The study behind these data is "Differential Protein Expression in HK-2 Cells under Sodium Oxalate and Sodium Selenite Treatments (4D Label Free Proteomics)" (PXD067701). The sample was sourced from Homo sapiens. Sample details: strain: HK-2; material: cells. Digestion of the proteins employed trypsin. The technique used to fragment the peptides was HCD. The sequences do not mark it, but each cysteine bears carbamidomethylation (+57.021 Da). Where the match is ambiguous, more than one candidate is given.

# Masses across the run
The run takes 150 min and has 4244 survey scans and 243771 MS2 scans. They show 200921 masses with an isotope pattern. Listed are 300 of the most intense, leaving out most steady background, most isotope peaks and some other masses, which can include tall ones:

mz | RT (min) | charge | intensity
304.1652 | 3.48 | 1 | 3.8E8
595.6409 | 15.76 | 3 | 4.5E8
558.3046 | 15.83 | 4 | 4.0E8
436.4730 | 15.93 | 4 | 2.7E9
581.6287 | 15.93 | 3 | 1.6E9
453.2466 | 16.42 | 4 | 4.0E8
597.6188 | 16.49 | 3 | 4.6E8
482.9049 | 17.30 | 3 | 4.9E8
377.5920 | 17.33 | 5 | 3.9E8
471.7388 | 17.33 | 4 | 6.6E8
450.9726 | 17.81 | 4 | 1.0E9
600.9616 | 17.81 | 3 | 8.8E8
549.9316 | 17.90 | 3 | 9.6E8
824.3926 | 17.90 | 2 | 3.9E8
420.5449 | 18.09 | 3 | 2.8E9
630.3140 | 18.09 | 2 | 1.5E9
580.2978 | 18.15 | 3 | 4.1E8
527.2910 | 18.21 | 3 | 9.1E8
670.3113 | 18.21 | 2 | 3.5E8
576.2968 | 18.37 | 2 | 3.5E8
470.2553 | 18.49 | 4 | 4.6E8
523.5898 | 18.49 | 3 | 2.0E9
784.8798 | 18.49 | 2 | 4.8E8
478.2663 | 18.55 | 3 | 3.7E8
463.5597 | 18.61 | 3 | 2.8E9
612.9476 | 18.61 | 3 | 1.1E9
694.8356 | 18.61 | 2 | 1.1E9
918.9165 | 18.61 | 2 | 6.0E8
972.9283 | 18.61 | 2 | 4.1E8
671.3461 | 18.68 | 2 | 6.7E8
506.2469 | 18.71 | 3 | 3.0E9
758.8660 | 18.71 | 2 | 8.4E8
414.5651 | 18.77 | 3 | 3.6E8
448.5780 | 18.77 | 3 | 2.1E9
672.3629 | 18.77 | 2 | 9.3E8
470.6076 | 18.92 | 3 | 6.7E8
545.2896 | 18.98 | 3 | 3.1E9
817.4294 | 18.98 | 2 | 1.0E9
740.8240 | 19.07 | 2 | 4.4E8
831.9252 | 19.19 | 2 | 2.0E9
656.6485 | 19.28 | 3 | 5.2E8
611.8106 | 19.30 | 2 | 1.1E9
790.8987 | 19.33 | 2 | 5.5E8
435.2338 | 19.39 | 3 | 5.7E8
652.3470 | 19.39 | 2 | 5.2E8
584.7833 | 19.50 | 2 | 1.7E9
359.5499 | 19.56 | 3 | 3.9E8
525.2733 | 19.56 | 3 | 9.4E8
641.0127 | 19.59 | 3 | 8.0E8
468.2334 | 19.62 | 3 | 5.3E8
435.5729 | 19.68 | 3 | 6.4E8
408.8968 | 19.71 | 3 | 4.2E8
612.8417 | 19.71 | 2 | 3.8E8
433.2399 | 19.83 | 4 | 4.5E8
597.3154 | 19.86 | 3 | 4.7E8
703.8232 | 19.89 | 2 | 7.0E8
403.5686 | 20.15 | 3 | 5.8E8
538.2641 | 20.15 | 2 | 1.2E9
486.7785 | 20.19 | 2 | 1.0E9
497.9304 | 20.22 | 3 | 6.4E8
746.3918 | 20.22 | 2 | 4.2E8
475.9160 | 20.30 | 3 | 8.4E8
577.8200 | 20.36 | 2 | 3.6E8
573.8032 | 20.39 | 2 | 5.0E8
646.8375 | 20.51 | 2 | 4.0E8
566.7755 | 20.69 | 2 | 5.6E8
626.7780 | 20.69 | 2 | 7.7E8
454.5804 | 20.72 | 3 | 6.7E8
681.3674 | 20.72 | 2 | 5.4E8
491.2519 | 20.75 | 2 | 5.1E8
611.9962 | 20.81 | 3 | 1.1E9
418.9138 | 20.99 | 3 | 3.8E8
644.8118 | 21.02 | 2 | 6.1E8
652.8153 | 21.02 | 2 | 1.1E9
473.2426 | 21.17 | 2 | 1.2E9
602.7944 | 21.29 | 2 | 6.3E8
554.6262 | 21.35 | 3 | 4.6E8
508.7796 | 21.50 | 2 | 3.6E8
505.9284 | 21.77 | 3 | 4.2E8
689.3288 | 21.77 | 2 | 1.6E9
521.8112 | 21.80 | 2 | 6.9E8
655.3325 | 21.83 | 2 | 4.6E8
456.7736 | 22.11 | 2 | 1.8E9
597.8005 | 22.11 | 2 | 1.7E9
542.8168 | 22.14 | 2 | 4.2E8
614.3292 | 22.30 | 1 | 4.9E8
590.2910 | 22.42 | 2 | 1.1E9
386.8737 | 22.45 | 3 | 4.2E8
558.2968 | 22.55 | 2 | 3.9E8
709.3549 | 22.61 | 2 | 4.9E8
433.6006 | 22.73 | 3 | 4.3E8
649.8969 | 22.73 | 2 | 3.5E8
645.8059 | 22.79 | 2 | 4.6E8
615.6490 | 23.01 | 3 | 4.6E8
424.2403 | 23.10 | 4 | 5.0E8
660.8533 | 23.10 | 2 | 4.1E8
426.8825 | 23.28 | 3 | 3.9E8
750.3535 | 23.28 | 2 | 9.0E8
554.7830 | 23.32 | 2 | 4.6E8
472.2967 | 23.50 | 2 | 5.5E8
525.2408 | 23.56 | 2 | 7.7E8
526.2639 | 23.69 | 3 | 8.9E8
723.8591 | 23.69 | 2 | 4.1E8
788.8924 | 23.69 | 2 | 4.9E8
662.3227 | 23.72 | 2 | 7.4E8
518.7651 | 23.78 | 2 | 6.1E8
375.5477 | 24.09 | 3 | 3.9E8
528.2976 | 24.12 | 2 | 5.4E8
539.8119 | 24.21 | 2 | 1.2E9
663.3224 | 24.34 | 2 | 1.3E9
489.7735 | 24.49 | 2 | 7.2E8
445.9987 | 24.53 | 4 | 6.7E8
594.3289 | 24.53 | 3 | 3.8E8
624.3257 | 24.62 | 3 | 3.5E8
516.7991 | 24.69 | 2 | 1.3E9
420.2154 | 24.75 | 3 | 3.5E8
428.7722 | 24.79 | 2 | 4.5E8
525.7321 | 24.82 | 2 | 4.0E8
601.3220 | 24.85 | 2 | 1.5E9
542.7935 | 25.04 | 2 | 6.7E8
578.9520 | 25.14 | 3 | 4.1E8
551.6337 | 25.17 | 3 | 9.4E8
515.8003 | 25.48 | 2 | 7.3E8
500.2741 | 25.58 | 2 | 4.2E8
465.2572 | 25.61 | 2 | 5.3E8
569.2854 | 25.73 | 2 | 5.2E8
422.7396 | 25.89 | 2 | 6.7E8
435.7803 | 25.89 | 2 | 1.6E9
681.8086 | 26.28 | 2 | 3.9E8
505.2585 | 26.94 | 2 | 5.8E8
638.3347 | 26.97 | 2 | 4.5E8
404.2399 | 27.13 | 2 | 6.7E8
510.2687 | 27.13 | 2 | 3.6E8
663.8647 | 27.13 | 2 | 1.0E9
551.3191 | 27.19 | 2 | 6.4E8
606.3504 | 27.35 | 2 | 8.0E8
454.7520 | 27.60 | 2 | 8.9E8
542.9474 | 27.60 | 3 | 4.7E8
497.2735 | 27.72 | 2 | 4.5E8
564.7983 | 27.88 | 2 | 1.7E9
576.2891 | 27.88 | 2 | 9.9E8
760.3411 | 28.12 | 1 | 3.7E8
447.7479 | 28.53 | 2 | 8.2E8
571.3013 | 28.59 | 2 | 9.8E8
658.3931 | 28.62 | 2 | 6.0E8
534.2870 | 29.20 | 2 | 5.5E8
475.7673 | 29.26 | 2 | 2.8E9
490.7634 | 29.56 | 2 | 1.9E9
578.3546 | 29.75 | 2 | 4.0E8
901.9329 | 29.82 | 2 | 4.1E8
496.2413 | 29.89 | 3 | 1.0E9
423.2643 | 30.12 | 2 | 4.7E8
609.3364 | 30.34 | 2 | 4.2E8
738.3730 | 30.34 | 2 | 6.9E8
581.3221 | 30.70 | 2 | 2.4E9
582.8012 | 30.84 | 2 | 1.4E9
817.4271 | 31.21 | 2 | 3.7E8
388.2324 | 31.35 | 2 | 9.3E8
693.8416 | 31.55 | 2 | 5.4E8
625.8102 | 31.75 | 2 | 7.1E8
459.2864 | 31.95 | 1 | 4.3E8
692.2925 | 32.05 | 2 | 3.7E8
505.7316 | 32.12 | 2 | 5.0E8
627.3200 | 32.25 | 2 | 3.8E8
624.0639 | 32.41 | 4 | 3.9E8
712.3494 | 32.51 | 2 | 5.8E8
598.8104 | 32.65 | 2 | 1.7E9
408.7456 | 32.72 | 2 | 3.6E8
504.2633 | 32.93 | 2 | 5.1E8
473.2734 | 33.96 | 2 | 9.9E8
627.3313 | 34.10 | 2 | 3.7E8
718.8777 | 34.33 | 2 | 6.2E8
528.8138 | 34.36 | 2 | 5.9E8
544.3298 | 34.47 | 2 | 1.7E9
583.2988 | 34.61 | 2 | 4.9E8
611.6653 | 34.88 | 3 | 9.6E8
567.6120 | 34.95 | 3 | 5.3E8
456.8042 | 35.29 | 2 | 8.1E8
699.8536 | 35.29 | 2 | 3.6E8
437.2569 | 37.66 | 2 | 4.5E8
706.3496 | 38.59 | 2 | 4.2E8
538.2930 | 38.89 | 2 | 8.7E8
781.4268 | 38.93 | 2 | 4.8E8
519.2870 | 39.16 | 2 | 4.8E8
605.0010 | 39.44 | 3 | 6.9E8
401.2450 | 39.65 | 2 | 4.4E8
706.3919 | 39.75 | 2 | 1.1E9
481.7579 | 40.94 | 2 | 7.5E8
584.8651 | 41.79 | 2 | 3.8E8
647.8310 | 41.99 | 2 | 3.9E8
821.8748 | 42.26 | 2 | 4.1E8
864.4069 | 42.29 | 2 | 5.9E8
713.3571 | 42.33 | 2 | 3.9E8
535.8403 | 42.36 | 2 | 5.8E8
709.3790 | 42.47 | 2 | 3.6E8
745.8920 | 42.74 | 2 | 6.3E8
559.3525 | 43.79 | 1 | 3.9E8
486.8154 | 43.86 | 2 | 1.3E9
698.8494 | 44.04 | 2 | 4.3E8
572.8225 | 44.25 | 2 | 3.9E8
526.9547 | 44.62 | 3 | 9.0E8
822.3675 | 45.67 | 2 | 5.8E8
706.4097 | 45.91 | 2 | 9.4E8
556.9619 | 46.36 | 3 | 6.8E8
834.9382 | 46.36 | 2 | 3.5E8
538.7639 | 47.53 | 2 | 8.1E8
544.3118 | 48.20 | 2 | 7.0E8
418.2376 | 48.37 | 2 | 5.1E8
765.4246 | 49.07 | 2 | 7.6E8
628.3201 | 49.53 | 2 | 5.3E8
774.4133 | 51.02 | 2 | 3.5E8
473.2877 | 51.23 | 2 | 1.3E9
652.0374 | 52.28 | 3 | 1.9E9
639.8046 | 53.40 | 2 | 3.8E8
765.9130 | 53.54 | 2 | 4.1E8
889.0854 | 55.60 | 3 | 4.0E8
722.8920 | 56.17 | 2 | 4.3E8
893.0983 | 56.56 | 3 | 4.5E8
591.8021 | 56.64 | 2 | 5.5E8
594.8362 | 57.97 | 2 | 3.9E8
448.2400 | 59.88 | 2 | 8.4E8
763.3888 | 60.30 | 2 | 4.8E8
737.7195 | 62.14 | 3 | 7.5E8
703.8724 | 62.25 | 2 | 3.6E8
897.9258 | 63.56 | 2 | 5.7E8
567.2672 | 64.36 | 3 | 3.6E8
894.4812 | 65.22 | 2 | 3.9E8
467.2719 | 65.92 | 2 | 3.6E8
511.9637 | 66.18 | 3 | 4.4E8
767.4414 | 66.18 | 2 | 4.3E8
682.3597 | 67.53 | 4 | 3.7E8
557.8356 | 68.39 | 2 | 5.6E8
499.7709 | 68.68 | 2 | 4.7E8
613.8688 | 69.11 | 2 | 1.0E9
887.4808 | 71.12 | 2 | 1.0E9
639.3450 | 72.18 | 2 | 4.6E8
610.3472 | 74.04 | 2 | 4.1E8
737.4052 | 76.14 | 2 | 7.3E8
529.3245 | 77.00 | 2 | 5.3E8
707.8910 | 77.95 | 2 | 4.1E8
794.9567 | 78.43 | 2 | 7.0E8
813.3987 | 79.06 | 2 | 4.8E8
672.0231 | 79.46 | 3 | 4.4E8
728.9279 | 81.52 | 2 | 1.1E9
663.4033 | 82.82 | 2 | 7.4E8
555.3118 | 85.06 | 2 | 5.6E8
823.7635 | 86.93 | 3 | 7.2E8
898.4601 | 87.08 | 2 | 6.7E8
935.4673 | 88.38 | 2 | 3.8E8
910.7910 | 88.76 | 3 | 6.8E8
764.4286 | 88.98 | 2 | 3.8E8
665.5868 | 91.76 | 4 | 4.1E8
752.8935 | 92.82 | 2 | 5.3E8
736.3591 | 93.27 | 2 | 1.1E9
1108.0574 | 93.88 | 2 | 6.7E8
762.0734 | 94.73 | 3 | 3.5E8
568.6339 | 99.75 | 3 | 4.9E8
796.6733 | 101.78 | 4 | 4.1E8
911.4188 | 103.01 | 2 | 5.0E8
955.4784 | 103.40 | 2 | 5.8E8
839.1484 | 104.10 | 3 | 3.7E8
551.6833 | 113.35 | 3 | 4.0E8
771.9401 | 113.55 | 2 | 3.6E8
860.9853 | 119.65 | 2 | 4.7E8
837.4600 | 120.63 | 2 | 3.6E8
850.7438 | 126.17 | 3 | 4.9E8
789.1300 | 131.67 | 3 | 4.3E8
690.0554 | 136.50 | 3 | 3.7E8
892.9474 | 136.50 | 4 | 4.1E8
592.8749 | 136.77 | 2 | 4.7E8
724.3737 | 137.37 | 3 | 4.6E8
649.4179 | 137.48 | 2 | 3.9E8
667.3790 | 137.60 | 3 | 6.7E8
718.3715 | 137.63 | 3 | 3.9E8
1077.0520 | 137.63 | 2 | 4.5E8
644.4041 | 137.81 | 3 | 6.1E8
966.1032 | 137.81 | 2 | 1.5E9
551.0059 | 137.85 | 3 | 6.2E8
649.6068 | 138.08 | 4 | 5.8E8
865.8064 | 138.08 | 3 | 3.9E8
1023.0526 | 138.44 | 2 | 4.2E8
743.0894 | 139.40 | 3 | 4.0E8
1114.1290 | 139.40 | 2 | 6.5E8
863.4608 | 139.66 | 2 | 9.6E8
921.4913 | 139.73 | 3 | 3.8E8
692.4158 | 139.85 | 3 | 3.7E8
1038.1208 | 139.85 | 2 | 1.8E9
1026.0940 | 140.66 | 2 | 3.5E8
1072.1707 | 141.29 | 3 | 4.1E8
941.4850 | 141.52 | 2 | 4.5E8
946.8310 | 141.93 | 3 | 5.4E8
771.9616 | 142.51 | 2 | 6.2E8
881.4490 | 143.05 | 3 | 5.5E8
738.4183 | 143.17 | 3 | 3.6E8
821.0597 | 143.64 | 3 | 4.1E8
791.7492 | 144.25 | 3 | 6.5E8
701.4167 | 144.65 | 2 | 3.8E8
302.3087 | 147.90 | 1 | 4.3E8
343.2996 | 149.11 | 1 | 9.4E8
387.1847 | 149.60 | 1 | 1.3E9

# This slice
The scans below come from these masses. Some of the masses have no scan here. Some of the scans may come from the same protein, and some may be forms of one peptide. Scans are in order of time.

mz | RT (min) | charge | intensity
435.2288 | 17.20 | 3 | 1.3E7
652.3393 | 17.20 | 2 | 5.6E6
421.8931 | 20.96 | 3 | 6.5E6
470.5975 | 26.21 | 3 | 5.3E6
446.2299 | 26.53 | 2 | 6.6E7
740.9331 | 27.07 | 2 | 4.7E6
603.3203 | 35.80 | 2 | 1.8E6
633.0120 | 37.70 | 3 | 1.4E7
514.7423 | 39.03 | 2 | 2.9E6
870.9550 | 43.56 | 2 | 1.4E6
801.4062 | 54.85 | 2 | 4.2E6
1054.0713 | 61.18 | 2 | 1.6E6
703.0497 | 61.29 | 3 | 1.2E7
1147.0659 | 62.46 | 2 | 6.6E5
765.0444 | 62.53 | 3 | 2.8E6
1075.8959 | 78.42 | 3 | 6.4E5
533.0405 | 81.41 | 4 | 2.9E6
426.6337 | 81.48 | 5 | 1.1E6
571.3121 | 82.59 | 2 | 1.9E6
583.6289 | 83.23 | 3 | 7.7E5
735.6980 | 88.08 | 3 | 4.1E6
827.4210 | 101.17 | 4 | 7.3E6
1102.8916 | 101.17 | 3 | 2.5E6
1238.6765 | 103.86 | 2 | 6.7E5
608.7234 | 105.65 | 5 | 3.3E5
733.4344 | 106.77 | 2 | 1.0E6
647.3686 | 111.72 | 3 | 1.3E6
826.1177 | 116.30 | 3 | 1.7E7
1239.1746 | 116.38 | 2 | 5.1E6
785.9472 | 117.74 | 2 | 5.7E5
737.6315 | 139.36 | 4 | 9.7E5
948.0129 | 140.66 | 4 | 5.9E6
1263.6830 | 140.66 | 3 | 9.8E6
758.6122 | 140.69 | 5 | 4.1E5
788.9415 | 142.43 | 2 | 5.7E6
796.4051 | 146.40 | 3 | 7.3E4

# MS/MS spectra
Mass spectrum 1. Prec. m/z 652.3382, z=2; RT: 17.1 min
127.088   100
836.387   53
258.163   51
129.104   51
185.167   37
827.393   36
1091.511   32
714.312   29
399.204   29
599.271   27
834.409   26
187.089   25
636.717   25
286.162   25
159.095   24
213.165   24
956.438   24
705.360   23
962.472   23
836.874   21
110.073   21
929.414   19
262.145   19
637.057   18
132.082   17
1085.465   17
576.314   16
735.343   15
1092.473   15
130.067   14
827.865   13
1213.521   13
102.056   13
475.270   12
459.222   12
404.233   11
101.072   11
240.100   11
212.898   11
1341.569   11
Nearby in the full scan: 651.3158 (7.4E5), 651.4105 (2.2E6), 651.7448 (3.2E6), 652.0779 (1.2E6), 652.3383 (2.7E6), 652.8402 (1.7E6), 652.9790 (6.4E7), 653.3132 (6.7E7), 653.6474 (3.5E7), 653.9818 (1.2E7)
Matched peaks:
* 101.072 = imm. Q
* 102.056 = imm. E
* 185.167 = a2
* 213.165 = b2
* 404.233 = y4
* 475.270 = y5
* 576.314 = y6
* 705.360 = y7
* 834.409 = y8
* 962.472 = y9
* 1091.511 = y10
Putative peptide: VLEQEETAAASR
Confidence in the match: near certain

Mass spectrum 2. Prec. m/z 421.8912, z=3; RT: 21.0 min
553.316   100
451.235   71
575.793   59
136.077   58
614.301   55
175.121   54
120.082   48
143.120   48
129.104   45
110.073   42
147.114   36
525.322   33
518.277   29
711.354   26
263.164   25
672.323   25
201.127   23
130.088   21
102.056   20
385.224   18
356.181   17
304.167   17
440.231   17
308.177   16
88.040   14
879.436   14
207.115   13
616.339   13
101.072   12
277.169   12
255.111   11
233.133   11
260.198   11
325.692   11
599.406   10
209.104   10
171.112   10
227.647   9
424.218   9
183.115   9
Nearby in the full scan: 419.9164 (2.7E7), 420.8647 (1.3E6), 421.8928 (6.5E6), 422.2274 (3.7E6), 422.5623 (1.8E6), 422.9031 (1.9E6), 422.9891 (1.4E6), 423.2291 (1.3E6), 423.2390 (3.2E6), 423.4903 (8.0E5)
Matched peaks:
* 88.040 = imm. D
* 102.056 = imm. E
* 120.082 = imm. F
* 136.077 = imm. Y
* 175.121 = y1
* 201.127 = a2
* 304.167 = y2
* 325.692 = b6^2+
* 356.181 = y5^2+
* 385.224 = b3
* 440.231 = y7^2+
* 451.235 = y3
* 518.277 = y8^2+
* 525.322 = a5
* 553.316 = b5
* 575.793 = y9^2+
* 614.301 = y4
* 711.354 = y5
Putative peptide: IDRPAPYFER
Confidence in the match: very likely

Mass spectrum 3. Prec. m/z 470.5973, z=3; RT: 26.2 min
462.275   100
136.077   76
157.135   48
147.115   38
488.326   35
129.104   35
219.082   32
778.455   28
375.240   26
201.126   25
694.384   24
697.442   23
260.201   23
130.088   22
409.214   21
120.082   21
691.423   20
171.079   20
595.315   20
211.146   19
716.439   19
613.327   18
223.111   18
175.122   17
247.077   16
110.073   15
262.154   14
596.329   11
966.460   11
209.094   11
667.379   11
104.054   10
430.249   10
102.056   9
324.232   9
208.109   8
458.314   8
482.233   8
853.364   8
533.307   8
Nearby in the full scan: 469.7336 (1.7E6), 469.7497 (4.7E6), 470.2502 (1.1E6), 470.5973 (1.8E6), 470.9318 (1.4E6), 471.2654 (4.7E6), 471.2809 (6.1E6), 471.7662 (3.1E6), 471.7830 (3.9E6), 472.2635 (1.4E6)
Matched peaks:
* 102.056 = imm. E
* 110.073 = imm. H
* 129.104 = y1-H2O
* 130.088 = y1-NH3
* 147.115 = y1
* 157.135 = a2
* 260.201 = y2
* 409.214 = y10^3+
* 533.307 = y9^2+
* 613.327 = y10^2+
Putative peptide: ALCAEHQINLIK
Confidence in the match: likely

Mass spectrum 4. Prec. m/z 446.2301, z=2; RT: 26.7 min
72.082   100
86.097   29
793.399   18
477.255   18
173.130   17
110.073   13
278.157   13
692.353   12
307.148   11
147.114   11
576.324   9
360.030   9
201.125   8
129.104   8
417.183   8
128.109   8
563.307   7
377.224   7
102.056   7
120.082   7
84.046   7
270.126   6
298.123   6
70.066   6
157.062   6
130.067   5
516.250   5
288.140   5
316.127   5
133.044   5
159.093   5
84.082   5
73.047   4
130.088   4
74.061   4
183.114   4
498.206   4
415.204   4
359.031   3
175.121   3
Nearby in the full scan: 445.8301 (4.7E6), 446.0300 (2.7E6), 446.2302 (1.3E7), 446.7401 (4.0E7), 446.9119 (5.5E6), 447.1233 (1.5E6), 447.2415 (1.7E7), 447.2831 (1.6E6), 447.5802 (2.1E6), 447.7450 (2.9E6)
Matched peaks:
* 72.082 = imm. V
* 84.046 = imm. E-H2O
* 84.082 = imm. K-NH3
* 86.097 = imm. L/I
* 102.056 = a1
* 129.104 = y1-H2O
* 130.088 = y1-NH3
* 133.044 = imm. C(cam)
* 147.114 = y1
* 159.093 = imm. W
* 288.140 = a2
* 298.123 = b2-H2O
* 307.148 = y2
* 415.204 = b3
* 477.255 = y4
* 576.324 = y5
Putative peptide: EWVGLCK
Confidence in the match: very likely

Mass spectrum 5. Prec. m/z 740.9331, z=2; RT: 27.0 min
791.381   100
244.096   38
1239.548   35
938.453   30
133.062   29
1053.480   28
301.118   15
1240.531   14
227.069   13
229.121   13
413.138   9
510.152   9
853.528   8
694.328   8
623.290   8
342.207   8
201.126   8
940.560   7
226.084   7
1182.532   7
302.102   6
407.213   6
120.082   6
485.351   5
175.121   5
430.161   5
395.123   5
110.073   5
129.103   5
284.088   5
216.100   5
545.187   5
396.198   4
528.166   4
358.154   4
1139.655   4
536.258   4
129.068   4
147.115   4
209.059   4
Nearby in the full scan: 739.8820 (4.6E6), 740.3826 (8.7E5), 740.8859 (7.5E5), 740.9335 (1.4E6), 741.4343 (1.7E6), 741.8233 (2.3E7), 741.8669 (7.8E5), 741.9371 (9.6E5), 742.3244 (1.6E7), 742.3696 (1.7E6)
Matched peaks: none
Putative peptide: no confident match

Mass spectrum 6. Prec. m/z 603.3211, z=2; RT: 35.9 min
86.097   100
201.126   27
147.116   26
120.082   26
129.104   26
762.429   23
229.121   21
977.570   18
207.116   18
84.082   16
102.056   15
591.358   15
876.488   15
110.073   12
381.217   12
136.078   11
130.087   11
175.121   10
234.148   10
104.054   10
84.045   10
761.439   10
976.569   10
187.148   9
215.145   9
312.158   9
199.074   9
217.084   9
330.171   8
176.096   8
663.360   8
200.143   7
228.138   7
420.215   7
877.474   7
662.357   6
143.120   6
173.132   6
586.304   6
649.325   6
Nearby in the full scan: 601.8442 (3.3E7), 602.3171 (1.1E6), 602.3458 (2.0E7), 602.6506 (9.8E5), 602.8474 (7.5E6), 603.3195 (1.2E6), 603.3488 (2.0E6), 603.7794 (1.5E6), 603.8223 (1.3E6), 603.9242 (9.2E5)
Matched peaks:
* 84.045 = imm. E-H2O
* 84.082 = imm. K-NH3
* 86.097 = imm. L/I
* 102.056 = a1
* 120.082 = imm. F
* 129.104 = y1-H2O
* 130.087 = y1-NH3
* 147.116 = y1
* 173.132 = internal SL-CO
* 199.074 = b2-H2O
* 200.143 = internal LN-CO
* 201.126 = internal SL
* 217.084 = b2
* 228.138 = internal LN
* 234.148 = y2
* 312.158 = b3-H2O
* 330.171 = b3
* 381.217 = y3
* 591.358 = y5
* 762.429 = y7
Putative peptide: ESLNGNPLFSK
Confidence in the match: near certain

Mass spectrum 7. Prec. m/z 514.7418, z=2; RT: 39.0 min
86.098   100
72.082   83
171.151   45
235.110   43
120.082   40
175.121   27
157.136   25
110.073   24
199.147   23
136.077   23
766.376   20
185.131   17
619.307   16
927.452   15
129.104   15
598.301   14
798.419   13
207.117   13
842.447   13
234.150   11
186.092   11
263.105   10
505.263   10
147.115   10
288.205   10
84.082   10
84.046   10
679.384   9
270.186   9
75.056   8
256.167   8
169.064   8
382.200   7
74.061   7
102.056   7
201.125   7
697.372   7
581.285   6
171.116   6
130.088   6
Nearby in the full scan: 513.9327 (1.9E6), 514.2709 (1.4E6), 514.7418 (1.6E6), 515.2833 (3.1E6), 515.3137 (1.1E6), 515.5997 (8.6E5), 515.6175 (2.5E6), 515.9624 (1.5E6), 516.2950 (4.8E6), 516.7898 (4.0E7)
Matched peaks:
* 84.046 = imm. Q-NH3
* 120.082 = imm. F
* 175.121 = y1
* 235.110 = a2
* 263.105 = b2
* 505.263 = y4
* 619.307 = y5
* 766.376 = y6
Putative peptide: DFFNAQMR
Confidence in the match: likely

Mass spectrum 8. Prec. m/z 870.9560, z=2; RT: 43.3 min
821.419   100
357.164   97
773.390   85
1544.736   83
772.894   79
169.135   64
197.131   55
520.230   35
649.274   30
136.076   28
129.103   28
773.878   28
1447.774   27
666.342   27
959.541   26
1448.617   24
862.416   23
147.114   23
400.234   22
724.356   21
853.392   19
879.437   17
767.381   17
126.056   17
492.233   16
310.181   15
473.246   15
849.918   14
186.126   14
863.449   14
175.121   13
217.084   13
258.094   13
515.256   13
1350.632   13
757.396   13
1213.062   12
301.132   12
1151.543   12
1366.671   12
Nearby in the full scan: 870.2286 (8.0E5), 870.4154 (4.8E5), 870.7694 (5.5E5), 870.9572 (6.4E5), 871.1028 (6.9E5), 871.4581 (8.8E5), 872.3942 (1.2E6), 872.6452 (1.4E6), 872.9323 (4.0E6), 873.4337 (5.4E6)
Matched peaks:
* 129.103 = y1-H2O
* 136.076 = imm. Y
* 147.114 = y1
* 169.135 = a2
* 197.131 = b2
* 310.181 = y2
* 357.164 = internal PMQ
* 520.230 = internal PMQY
* 666.342 = y5
* 724.356 = b7
* 767.381 = y6
* 772.894 = y13^2+
* 773.390 = y13^2+ M+1
* 821.419 = y14^2+
* 862.416 = prec-NH3^2+
* 863.449 = y7-NH3
* 1350.632 = y11
* 1544.736 = y13
Putative peptide: VPPPGFEHITPMQYK
Confidence in the match: near certain

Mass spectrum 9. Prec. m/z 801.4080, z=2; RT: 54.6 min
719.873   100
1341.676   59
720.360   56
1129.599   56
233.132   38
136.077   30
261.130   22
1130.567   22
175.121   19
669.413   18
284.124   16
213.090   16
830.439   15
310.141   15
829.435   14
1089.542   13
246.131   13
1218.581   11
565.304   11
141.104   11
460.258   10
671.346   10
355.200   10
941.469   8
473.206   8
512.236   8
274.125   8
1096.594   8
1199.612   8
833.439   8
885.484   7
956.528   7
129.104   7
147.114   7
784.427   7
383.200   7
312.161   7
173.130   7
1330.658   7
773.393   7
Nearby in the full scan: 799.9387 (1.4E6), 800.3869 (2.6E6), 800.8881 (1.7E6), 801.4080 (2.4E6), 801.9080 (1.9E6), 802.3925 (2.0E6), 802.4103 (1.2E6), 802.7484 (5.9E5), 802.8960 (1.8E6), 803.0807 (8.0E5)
Matched peaks:
* 136.077 = imm. Y
* 175.121 = y1
* 213.090 = internal PD
* 233.132 = a2
* 261.130 = b2
* 310.141 = internal PPD
* 473.206 = b4
* 565.304 = y10^2+
* 671.346 = y12^2+
* 719.873 = y13^2+
* 720.360 = y6
* 833.439 = y7
* 1129.599 = y10
* 1341.676 = y12
Putative peptide: YPPDPAQLSEDITR
Confidence in the match: very likely

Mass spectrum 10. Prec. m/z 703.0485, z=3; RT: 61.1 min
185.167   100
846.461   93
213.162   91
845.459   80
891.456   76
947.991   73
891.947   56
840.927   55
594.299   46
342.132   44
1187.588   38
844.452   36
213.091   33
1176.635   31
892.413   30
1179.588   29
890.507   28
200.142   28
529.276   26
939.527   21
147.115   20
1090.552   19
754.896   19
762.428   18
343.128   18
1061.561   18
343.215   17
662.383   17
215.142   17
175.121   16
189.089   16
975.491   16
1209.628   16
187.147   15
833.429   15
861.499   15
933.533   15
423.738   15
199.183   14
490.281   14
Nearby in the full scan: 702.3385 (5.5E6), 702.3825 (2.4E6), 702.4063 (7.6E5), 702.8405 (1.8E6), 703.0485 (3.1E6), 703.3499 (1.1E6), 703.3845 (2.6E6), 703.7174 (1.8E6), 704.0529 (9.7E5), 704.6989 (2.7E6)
Matched peaks:
* 147.115 = y1
* 185.167 = a2
* 213.162 = b2
* 754.896 = y14^2+
* 840.927 = y16^2+
* 891.456 = y17^2+
* 939.527 = y9-H2O
* 947.991 = y18^2+
* 1209.628 = y11
Putative peptide: IVITGDADIDHDQALAQAIK
Confidence in the match: very likely

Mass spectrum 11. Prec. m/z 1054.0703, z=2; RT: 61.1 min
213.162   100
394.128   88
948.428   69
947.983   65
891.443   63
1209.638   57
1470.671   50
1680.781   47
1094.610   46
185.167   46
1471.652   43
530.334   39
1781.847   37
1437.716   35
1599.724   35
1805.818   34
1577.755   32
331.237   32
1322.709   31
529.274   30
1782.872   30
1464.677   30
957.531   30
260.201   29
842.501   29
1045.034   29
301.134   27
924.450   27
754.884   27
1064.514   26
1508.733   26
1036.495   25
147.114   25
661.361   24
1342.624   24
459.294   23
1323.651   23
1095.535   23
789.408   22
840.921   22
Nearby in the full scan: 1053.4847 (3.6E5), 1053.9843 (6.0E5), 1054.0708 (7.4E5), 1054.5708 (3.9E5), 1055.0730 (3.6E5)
Same neutral mass as scan 10, in a different charge state and at about the same time. Recurring here: that scan's b2, y1, y11, y14^2+, y16^2+, y17^2+ and y18^2+.
Matched peaks:
* 147.114 = y1
* 185.167 = a2
* 213.162 = b2
* 260.201 = y2
* 331.237 = y3
* 459.294 = y4
* 530.334 = y5
* 754.884 = y14^2+
* 789.408 = b15^2+
* 840.921 = y16^2+
* 842.501 = y8
* 891.443 = y17^2+
* 924.450 = b18^2+
* 947.983 = y18^2+
* 957.531 = y9
* 1045.034 = prec-H2O^2+
* 1094.610 = y10
* 1209.638 = y11
* 1322.709 = y12
* 1437.716 = y13
* 1464.677 = b14
* 1577.755 = b15
* 1781.847 = y17
Putative peptide: IVITGDADIDHDQALAQAIK
Confidence in the match: near certain

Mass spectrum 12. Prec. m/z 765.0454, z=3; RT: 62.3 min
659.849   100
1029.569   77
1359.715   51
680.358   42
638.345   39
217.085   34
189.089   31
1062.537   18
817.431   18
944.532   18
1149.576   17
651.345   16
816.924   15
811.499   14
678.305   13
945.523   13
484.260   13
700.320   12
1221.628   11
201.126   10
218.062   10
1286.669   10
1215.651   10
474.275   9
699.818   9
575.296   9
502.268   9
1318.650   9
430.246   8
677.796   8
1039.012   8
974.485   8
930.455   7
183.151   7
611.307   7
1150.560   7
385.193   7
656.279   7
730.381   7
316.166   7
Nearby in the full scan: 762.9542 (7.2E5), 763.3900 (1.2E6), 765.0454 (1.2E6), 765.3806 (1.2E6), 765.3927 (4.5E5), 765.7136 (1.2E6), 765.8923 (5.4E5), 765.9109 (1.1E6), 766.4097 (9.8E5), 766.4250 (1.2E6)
Matched peaks:
* 189.089 = a2
* 217.085 = b2
* 316.166 = y2-NH3
* 430.246 = y3
* 575.296 = y9^2+
* 680.358 = y11^2+
* 816.924 = y14^2+
* 817.431 = y14^2+ M+1
* 974.485 = y17^2+
* 1039.012 = y18^2+
* 1062.537 = y8
* 1149.576 = y9
* 1359.715 = y11
Putative peptide: SEEDSLSSVPISPYKDEPWK
Confidence in the match: very likely

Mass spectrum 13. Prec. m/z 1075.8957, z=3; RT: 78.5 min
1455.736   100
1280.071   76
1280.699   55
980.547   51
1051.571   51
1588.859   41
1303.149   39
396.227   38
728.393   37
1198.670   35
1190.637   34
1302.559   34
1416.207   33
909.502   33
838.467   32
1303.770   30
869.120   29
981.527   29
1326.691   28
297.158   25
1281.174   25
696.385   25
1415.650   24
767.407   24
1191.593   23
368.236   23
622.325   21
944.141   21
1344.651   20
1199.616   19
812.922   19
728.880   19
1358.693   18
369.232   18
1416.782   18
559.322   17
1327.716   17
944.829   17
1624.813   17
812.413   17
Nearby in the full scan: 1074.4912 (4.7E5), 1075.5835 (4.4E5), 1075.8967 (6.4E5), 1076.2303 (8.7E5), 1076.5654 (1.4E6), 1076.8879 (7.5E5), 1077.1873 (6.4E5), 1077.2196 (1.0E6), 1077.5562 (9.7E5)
Matched peaks:
* 297.158 = b4
* 396.227 = b5
* 559.322 = y5
* 622.325 = b7
* 696.385 = y6
* 838.467 = y8
* 909.502 = y9
* 980.547 = y10
* 1051.571 = y11
* 1326.691 = y13
* 1358.693 = y25-NH3^2+
* 1455.736 = y14
Putative peptide: AGAPVPEPPKEEQQQALEQFAAAAAHSTPVR
Confidence in the match: very likely

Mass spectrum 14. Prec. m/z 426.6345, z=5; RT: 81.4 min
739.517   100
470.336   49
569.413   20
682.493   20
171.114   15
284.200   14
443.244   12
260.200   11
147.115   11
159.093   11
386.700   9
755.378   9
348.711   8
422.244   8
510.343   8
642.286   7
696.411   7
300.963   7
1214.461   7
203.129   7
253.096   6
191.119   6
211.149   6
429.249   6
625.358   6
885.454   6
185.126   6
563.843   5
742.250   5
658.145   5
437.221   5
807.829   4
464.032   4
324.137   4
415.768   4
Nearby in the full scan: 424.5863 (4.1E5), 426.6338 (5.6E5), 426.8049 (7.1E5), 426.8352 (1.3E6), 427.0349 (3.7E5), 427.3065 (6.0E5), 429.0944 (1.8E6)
Matched peaks:
* 147.115 = y1
* 159.093 = imm. W
* 260.200 = y2
* 348.711 = y6^2+
* 386.700 = b6^2+
* 422.244 = y7^2+
* 437.221 = internal ADHI
* 443.244 = b7^2+
* 510.343 = y4
* 696.411 = y6
Putative peptide: WPTHHLLIQCFADHILK
Confidence in the match: near certain

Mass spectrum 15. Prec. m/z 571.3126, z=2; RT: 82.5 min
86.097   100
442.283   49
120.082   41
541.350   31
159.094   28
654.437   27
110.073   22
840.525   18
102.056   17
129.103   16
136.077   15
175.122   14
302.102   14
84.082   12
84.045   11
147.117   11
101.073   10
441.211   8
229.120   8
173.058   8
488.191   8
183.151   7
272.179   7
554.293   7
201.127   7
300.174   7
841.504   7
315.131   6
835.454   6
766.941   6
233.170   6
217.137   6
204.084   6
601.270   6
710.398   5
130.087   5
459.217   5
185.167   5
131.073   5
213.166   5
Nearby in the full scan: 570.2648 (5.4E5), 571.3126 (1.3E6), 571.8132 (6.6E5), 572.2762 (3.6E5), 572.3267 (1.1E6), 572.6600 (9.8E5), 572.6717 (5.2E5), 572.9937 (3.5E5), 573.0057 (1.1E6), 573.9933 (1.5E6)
Matched peaks:
* 84.045 = imm. E-H2O
* 86.097 = imm. L/I
* 102.056 = imm. E
* 159.094 = imm. W
* 173.058 = b2
* 175.122 = y1
* 272.179 = internal WL-CO
* 300.174 = internal WL
* 302.102 = b3
* 442.283 = y4
* 488.191 = b4
* 541.350 = y5
* 601.270 = b5
* 654.437 = y6
* 840.525 = y7
Putative peptide: DGEWLVPIGR
Confidence in the match: near certain

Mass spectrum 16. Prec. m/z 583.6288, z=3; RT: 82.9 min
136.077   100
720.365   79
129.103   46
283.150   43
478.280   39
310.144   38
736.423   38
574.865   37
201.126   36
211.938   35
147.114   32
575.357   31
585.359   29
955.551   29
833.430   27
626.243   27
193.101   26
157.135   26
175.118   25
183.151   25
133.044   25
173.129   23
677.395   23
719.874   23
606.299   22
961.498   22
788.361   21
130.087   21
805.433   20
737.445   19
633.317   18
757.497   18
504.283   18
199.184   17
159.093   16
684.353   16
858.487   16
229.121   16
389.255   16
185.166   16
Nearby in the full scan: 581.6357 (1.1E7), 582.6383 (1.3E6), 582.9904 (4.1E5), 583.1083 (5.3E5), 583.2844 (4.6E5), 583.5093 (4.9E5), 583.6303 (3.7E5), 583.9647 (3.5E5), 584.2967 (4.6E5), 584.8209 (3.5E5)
Compared with scan 9, this peptide measures about 147.06 Da heavier. Recurring here: that scan's y1, y6, y7 and y13^2+.
Matched peaks:
* 136.077 = imm. Y
* 175.118 = y1
* 389.255 = y3
* 504.283 = y4
* 633.317 = y5
* 719.874 = y13^2+
* 720.365 = y6
* 788.361 = b7
* 833.430 = y7
* 961.498 = y8
Putative peptide: FYPPDPAQLSEDITR
Confidence in the match: near certain

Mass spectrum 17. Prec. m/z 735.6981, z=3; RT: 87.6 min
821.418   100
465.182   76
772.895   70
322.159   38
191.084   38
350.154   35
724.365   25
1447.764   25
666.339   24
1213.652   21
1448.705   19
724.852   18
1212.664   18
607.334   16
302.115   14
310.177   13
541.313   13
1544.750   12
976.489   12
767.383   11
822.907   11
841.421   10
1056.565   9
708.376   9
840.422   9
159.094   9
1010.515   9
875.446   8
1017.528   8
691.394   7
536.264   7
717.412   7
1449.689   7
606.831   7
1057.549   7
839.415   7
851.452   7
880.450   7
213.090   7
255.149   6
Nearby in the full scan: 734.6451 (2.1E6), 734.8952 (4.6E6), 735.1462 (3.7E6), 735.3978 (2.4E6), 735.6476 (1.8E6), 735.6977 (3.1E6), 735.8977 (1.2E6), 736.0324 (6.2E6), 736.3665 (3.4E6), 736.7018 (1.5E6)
Relative to scan 8, this peptide measures about 464.18 Da heavier. Shared peaks include scan 8's y2, y5, y6, y13, y13^2+ and y14^2+.
Matched peaks:
* 159.094 = imm. W
* 302.115 = internal WD
* 310.177 = y2
* 322.159 = a2
* 350.154 = b2
* 465.182 = b3
* 666.339 = y5
* 724.365 = y12^2+
* 767.383 = y6
* 772.895 = y13^2+
* 821.418 = y14^2+
* 1017.528 = y8
* 1544.750 = y13
Putative peptide: YWDVPPPGFEHITPMQYK
Confidence in the match: near certain

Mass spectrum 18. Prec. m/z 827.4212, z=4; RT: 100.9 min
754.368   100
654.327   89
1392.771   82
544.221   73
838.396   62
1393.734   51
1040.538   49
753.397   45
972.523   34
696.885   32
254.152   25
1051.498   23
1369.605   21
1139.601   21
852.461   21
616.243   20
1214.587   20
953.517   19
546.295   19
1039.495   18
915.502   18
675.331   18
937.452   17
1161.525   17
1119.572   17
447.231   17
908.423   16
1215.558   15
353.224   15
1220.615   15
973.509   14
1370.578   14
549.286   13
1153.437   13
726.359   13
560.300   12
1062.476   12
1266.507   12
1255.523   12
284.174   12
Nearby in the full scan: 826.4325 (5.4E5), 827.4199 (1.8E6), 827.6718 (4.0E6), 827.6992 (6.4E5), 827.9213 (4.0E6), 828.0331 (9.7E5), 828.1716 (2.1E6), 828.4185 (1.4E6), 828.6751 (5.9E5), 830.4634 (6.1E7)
Matched peaks:
* 254.152 = internal VPG
* 284.174 = y2
* 353.224 = internal VPGV
* 447.231 = internal PSVY
* 544.221 = b4
* 546.295 = internal PSVYV
* 616.243 = internal PGMSEN
* 654.327 = y6
* 696.885 = y14^2+
* 753.397 = y7
* 754.368 = b6
* 852.461 = y8
* 908.423 = b8
* 953.517 = y9
* 1039.495 = b9
* 1040.538 = y10
* 1139.601 = y11
* 1255.523 = b11
* 1369.605 = b12
* 1392.771 = y14
Putative peptide: HDYQPLPGMSENPSVYVPGVVSTVVPDSAHK
Confidence in the match: very likely

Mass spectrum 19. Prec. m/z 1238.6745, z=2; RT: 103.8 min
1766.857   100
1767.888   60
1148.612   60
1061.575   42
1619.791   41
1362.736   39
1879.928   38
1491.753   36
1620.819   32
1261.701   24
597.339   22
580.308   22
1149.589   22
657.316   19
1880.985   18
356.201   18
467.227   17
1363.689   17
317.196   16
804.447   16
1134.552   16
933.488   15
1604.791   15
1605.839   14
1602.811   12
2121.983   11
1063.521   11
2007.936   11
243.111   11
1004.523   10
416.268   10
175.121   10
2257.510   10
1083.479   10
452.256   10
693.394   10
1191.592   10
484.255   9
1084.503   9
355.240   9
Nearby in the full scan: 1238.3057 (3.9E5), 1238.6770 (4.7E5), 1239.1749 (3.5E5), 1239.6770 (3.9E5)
Matched peaks:
* 175.121 = y1
* 243.111 = internal QN
* 317.196 = y3
* 355.240 = b3
* 416.268 = y4
* 452.256 = b4-NH3
* 580.308 = b6-NH3
* 597.339 = b6
* 693.394 = b7-NH3
* 804.447 = y8
* 933.488 = y9
* 1004.523 = y10
* 1061.575 = y11
* 1148.612 = y12
* 1261.701 = y13
* 1362.736 = y14
* 1491.753 = y15
* 1602.811 = y16-NH3
* 1619.791 = y16
* 1766.857 = y17
Putative peptide: IIQNGAIFQETLSGAESTSLVAAR
Confidence in the match: near certain

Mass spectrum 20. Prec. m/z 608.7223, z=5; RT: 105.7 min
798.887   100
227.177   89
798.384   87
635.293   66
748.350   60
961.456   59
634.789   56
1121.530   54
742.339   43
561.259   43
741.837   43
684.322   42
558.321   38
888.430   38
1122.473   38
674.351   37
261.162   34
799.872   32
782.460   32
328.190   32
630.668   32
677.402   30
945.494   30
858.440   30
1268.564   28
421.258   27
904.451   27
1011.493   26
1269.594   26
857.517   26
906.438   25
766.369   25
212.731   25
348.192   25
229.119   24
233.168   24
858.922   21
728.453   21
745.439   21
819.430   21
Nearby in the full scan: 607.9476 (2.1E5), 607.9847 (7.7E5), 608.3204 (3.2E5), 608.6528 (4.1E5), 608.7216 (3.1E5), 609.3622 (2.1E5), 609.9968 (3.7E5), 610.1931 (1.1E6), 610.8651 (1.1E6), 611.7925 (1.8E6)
Matched peaks:
* 630.668 = y17^3+
* 674.351 = y18^3+
* 745.439 = y7
* 748.350 = b6
* 888.430 = b8-H2O
* 906.438 = b8
* 945.494 = y17^2+
Putative peptide: RDFLSEASIMGQFDHPNVIHLEGVVTK
Confidence in the match: toss-up

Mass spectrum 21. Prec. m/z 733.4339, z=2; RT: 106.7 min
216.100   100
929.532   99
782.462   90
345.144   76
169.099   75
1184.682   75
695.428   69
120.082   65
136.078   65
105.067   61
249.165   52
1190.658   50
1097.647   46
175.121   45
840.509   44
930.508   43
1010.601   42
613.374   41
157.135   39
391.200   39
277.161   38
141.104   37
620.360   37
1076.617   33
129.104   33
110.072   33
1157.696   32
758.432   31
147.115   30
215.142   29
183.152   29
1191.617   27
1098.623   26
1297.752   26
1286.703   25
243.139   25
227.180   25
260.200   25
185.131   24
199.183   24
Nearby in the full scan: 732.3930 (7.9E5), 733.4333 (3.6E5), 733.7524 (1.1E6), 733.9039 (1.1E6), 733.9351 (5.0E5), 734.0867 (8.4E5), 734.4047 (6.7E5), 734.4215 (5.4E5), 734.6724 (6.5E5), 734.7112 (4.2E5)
Matched peaks:
* 141.104 = a2
* 169.099 = b2
* 175.121 = y1
* 613.374 = y5
* 840.509 = y7
* 1010.601 = y9
* 1097.647 = y10
* 1184.682 = y11
* 1297.752 = y12
Putative peptide: APLSSGINLPLLDR
Confidence in the match: near certain

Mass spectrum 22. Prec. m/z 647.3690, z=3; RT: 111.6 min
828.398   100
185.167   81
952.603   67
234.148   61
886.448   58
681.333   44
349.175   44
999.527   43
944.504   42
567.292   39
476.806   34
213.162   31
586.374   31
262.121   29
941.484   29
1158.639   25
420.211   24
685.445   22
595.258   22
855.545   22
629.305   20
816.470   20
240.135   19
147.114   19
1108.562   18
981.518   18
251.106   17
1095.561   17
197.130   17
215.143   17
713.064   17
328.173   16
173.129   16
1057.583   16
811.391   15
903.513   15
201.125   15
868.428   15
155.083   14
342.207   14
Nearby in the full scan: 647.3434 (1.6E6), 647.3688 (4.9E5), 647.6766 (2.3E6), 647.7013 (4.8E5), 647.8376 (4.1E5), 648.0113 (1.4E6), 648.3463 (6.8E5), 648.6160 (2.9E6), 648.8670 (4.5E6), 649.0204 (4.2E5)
Matched peaks:
* 476.806 = y9^2+
* 586.374 = y5
* 685.445 = y6
* 855.545 = y8
* 952.603 = y9
Putative peptide: LQQDLTSMAPGLVIQAVR
Confidence in the match: toss-up

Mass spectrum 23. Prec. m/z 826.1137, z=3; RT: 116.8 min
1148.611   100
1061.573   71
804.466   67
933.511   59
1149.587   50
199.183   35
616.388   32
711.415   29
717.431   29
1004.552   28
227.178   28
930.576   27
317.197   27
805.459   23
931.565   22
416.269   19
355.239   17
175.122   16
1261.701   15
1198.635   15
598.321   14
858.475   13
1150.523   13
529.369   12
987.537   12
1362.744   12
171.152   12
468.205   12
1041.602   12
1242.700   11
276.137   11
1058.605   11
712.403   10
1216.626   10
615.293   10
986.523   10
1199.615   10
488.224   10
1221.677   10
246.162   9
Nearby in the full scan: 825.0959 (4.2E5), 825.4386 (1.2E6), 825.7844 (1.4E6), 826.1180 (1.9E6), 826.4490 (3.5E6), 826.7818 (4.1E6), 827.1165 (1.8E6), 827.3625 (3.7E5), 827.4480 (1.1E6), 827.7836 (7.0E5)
Same neutral mass as scan 19, in a different charge state, but 13 min later. Recurring here: that scan's y1, y3, y4, y8, y11, y12, y13 and y14.
Matched peaks:
* 175.122 = y1
* 199.183 = a2
* 227.178 = b2
* 246.162 = y2
* 276.137 = internal FQ
* 317.197 = y3
* 355.239 = b3
* 416.269 = y4
* 616.388 = y6
* 717.431 = y7
* 804.466 = y8
* 933.511 = y9
* 987.537 = y10-NH3
* 1004.552 = y10
* 1061.573 = y11
* 1148.611 = y12
* 1198.635 = b11-NH3
* 1261.701 = y13
* 1362.744 = y14
Putative peptide: IIQNGAIFQETLSGAESTSLVAAR
Confidence in the match: very likely

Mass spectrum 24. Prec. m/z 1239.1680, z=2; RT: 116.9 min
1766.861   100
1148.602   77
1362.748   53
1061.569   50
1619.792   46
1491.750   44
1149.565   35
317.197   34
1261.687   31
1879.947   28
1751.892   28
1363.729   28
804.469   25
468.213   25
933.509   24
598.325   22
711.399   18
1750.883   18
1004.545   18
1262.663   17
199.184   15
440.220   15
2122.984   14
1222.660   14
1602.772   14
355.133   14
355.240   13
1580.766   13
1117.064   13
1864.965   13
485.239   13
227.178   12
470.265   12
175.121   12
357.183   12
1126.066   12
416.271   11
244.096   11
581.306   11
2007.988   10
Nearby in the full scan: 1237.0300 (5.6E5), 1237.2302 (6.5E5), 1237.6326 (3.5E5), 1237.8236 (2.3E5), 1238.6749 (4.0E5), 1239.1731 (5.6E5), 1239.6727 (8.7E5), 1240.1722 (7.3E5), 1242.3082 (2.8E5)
Against scan 19, the neutral mass is about 0.99 Da heavier. The peaks in common include that scan's y3, y4, y9, y10, y11, y12, y13 and y14. Moved by the same mass: scan 19's b6 to 598.325.
Matched peaks:
* 175.121 = y1
* 199.184 = a2
* 227.178 = b2
* 244.096 = internal QN(deam)
* 317.197 = y3
* 355.240 = b3
* 357.183 = internal IQN(deam)
* 416.271 = y4
* 470.265 = b4
* 581.306 = b6-NH3
* 598.325 = b6
* 711.399 = b7
* 804.469 = y8
* 933.509 = y9
* 1004.545 = y10
* 1061.569 = y11
* 1117.064 = y22-H2O^2+
* 1126.066 = y22^2+
* 1148.602 = y12
* 1261.687 = y13
* 1362.748 = y14
Putative peptide: IIQN(deam)GAIFQETLSGAESTSLVAAR
Confidence in the match: near certain

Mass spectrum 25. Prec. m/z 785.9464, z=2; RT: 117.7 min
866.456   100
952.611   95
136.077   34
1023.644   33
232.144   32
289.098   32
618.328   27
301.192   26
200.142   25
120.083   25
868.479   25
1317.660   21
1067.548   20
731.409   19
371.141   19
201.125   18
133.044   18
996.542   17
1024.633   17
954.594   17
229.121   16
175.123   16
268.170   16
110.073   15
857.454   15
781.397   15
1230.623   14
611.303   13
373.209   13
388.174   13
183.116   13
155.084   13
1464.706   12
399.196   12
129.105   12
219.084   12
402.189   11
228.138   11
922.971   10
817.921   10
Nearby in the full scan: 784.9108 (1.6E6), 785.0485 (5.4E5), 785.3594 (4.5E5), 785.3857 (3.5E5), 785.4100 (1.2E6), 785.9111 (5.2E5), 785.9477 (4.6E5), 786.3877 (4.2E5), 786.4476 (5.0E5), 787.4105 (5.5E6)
Matched peaks:
* 201.125 = a2
* 229.121 = b2
* 952.611 = y9
* 1023.644 = y10
Putative peptide: DLTSMAPGLVIQAVR
Confidence in the match: toss-up
Other possibilities: GFPPRRELSGWLR - long shot
Different peptides fit this precursor.

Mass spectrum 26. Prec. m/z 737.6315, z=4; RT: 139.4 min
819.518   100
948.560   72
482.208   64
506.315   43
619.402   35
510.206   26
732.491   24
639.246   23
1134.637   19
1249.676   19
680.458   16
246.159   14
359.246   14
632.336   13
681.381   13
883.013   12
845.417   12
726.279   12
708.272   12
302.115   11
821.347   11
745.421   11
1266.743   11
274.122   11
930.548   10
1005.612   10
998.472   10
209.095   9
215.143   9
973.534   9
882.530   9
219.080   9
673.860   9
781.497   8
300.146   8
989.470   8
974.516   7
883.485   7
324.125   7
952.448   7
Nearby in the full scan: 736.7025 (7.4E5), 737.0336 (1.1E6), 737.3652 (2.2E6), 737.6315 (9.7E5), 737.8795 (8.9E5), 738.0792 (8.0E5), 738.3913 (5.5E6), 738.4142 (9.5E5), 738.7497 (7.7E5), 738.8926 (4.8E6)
Matched peaks: none
Putative peptide: unknown

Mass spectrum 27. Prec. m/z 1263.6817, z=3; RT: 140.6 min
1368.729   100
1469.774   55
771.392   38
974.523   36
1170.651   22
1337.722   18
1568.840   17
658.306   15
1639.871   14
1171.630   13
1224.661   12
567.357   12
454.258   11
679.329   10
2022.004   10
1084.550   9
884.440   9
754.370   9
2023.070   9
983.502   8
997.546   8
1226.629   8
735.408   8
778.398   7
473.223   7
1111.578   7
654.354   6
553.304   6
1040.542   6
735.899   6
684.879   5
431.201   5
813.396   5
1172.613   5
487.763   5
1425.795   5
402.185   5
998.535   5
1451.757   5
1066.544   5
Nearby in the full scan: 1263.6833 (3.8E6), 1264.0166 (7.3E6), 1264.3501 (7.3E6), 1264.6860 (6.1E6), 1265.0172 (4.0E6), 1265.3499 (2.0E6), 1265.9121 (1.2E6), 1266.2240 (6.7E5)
Matched peaks:
* 402.185 = b4
* 431.201 = internal PTMT
* 473.223 = b5
* 487.763 = y9^2+
* 553.304 = internal PDGLAV
* 567.357 = internal PATALL
* 658.306 = b7
* 679.329 = y6
* 684.879 = y13^2+
* 735.408 = y14^2+
* 754.370 = b8-NH3
* 771.392 = b8
* 778.398 = y7
* 974.523 = y9
* 1040.542 = b11
* 1111.578 = b12
* 1170.651 = y11
* 1224.661 = b13
* 1226.629 = y24^2+
* 1337.722 = b14
* 1368.729 = y13
* 1425.795 = y28^2+
* 1451.757 = y14-H2O
* 1469.774 = y14
* 1568.840 = y15
Putative peptide: AMQAAGQIPATALLPTMTPDGLAVTPTPVPVVGSQMTR
Confidence in the match: very likely

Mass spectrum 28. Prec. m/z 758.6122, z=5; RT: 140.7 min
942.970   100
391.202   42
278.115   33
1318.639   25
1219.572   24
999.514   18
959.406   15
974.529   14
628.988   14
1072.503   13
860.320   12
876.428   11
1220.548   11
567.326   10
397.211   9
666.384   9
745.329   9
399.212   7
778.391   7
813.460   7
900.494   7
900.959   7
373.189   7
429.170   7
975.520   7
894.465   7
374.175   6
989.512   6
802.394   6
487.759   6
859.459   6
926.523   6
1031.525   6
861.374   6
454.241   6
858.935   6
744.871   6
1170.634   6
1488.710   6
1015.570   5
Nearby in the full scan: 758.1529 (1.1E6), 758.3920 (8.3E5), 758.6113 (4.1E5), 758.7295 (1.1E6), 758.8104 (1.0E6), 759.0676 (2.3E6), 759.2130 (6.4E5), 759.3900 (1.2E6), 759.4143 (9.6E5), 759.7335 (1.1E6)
Same neutral mass as scan 27, at another charge and at about the same time. The peaks in common include scan 27's y7, y9^2+ and y11.
Matched peaks:
* 487.759 = y9^2+
* 778.391 = y7
* 859.459 = y8-H2O
* 1170.634 = y11
Putative peptide: AMQAAGQIPATALLPTMTPDGLAVTPTPVPVVGSQMTR
Confidence in the match: toss-up

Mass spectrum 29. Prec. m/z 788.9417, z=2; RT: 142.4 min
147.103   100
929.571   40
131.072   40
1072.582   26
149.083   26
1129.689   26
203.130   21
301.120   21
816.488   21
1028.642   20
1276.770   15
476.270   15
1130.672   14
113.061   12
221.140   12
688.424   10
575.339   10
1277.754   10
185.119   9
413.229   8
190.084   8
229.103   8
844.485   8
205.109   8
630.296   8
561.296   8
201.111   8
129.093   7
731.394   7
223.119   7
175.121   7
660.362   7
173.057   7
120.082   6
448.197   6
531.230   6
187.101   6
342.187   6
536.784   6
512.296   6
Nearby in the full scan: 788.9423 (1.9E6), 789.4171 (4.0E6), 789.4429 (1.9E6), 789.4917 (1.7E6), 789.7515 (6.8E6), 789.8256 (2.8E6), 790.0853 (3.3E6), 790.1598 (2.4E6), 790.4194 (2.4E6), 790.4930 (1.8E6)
Matched peaks:
* 120.082 = imm. F
* 173.057 = b2
* 175.121 = y1
* 301.120 = b3
* 476.270 = y4
* 531.230 = b5-H2O
* 575.339 = y5
* 630.296 = b6-H2O
* 688.424 = y6
* 816.488 = y7
* 929.571 = y8
* 1028.642 = y9
* 1129.689 = y10
* 1276.770 = y11
Putative peptide: DGQFTVIQLVGMLR
Confidence in the match: near certain

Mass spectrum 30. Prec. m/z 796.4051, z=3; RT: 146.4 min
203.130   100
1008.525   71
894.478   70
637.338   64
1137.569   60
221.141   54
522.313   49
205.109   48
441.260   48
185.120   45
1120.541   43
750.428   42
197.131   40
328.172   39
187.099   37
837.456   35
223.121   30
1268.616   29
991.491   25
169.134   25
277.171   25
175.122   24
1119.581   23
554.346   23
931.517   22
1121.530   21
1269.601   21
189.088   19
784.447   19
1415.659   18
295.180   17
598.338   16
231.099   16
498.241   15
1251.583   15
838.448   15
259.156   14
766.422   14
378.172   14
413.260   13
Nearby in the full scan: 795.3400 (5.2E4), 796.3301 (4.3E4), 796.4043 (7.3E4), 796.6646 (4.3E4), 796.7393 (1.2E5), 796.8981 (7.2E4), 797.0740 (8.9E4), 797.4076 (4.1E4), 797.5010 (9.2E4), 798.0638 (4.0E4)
Matched peaks:
* 169.134 = internal PV-CO
* 175.122 = y1
* 189.088 = b2
* 197.131 = internal PV
* 231.099 = internal TE
* 328.172 = internal PVM
* 378.172 = internal TEF
* 441.260 = internal PVMI
* 498.241 = b5-H2O
* 522.313 = y4
* 554.346 = internal PVMII
* 637.338 = y5
* 750.428 = y6
* 837.456 = y7
* 894.478 = y8
* 991.491 = y9-NH3
* 1008.525 = y9
* 1119.581 = b10
* 1120.541 = y10-NH3
* 1137.569 = y10
* 1251.583 = y11-NH3
* 1268.616 = y11
* 1415.659 = y12
Putative peptide: STPVMIITEFMENGSLDSFLR
Confidence in the match: near certain

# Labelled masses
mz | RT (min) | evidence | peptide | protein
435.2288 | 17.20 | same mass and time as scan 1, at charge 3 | VLEQEETAAASR | EPB41L3
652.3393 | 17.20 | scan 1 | VLEQEETAAASR | EPB41L3
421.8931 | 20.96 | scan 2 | IDRPAPYFER | EPB41L3
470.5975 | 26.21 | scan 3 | ALCAEHQINLIK (uncertain) | RPS12, if the peptide is right
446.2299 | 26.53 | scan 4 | EWVGLCK | RPS12
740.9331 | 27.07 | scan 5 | unknown | -
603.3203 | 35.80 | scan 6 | ESLNGNPLFSK | FECH
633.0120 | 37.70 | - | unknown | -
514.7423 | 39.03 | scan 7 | DFFNAQMR (uncertain) | U2AF2, if the peptide is right
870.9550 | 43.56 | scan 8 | VPPPGFEHITPMQYK | U2AF2
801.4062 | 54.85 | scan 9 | YPPDPAQLSEDITR | EPB41L3
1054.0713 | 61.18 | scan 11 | IVITGDADIDHDQALAQAIK | EPB41L3
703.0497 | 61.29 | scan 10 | IVITGDADIDHDQALAQAIK | EPB41L3
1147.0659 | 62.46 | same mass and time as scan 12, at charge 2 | SEEDSLSSVPISPYKDEPWK | MRPS18B
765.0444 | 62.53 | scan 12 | SEEDSLSSVPISPYKDEPWK | MRPS18B
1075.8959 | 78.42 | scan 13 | AGAPVPEPPKEEQQQALEQFAAAAAHSTPVR | EPB41L3
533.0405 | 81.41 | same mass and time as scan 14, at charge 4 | WPTHHLLIQCFADHILK | FECH
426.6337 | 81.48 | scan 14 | WPTHHLLIQCFADHILK | FECH
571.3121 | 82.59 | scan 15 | DGEWLVPIGR | EPHB2
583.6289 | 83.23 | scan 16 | FYPPDPAQLSEDITR | EPB41L3
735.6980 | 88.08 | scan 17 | YWDVPPPGFEHITPMQYK | U2AF2
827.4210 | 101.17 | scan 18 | HDYQPLPGMSENPSVYVPGVVSTVVPDSAHK | U2AF2
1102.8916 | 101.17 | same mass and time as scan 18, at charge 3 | HDYQPLPGMSENPSVYVPGVVSTVVPDSAHK | U2AF2
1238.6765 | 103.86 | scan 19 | IIQNGAIFQETLSGAESTSLVAAR | EPHB2
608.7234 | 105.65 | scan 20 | RDFLSEASIMGQFDHPNVIHLEGVVTK (uncertain) | EPHB2, if the peptide is right
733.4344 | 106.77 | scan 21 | APLSSGINLPLLDR | EPHB2
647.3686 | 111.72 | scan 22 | LQQDLTSMAPGLVIQAVR (uncertain) | ERLIN2, if the peptide is right
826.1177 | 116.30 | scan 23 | IIQNGAIFQETLSGAESTSLVAAR | EPHB2
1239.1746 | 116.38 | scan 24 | IIQN(deam)GAIFQETLSGAESTSLVAAR | EPHB2
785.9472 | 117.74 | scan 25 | DLTSMAPGLVIQAVR (only a guess) | ERLIN2, if the peptide is right
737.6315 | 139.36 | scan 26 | unknown | -
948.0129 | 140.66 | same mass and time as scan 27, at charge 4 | AMQAAGQIPATALLPTMTPDGLAVTPTPVPVVGSQMTR | U2AF2
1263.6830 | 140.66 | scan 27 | AMQAAGQIPATALLPTMTPDGLAVTPTPVPVVGSQMTR | U2AF2
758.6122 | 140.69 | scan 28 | AMQAAGQIPATALLPTMTPDGLAVTPTPVPVVGSQMTR (uncertain) | U2AF2, if the peptide is right
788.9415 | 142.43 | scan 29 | DGQFTVIQLVGMLR | EPHB2 (or a close relative)
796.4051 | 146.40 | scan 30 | STPVMIITEFMENGSLDSFLR | EPHB2

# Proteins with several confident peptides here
- Scans 1, 2, 9, 10, 11, 13 and 16: 6 peptides of Band 4.1-like protein 3 (EPB41L3, Q9Y2J2). These scans cover residues 29-59, 188-202, 423-432, 913-924 and 1039-1058 of its 1087 residues.
- Scans 6 and 14: 2 peptides of Ferrochelatase, mitochondrial (FECH, P22830). These scans cover residues 227-243 and 369-379 of its 423 residues.
- Scans 8, 17, 18 and 27: 4 peptides of Splicing factor U2AF 65 kDa subunit (U2AF2, P26368). These scans cover residues 91-146 and 230-260 of its 475 residues. Scans 7 and 28 may belong here too.
- Scans 15, 19, 21, 23, 24, 29 and 30: 5 peptides of Ephrin type-B receptor 2 (EPHB2, P29323). These scans cover residues 200-223, 244-253, 692-712, 715-728 and 894-907 of its 1055 residues. 1 of the peptides could also come from a close relative. Scan 20 may belong here too.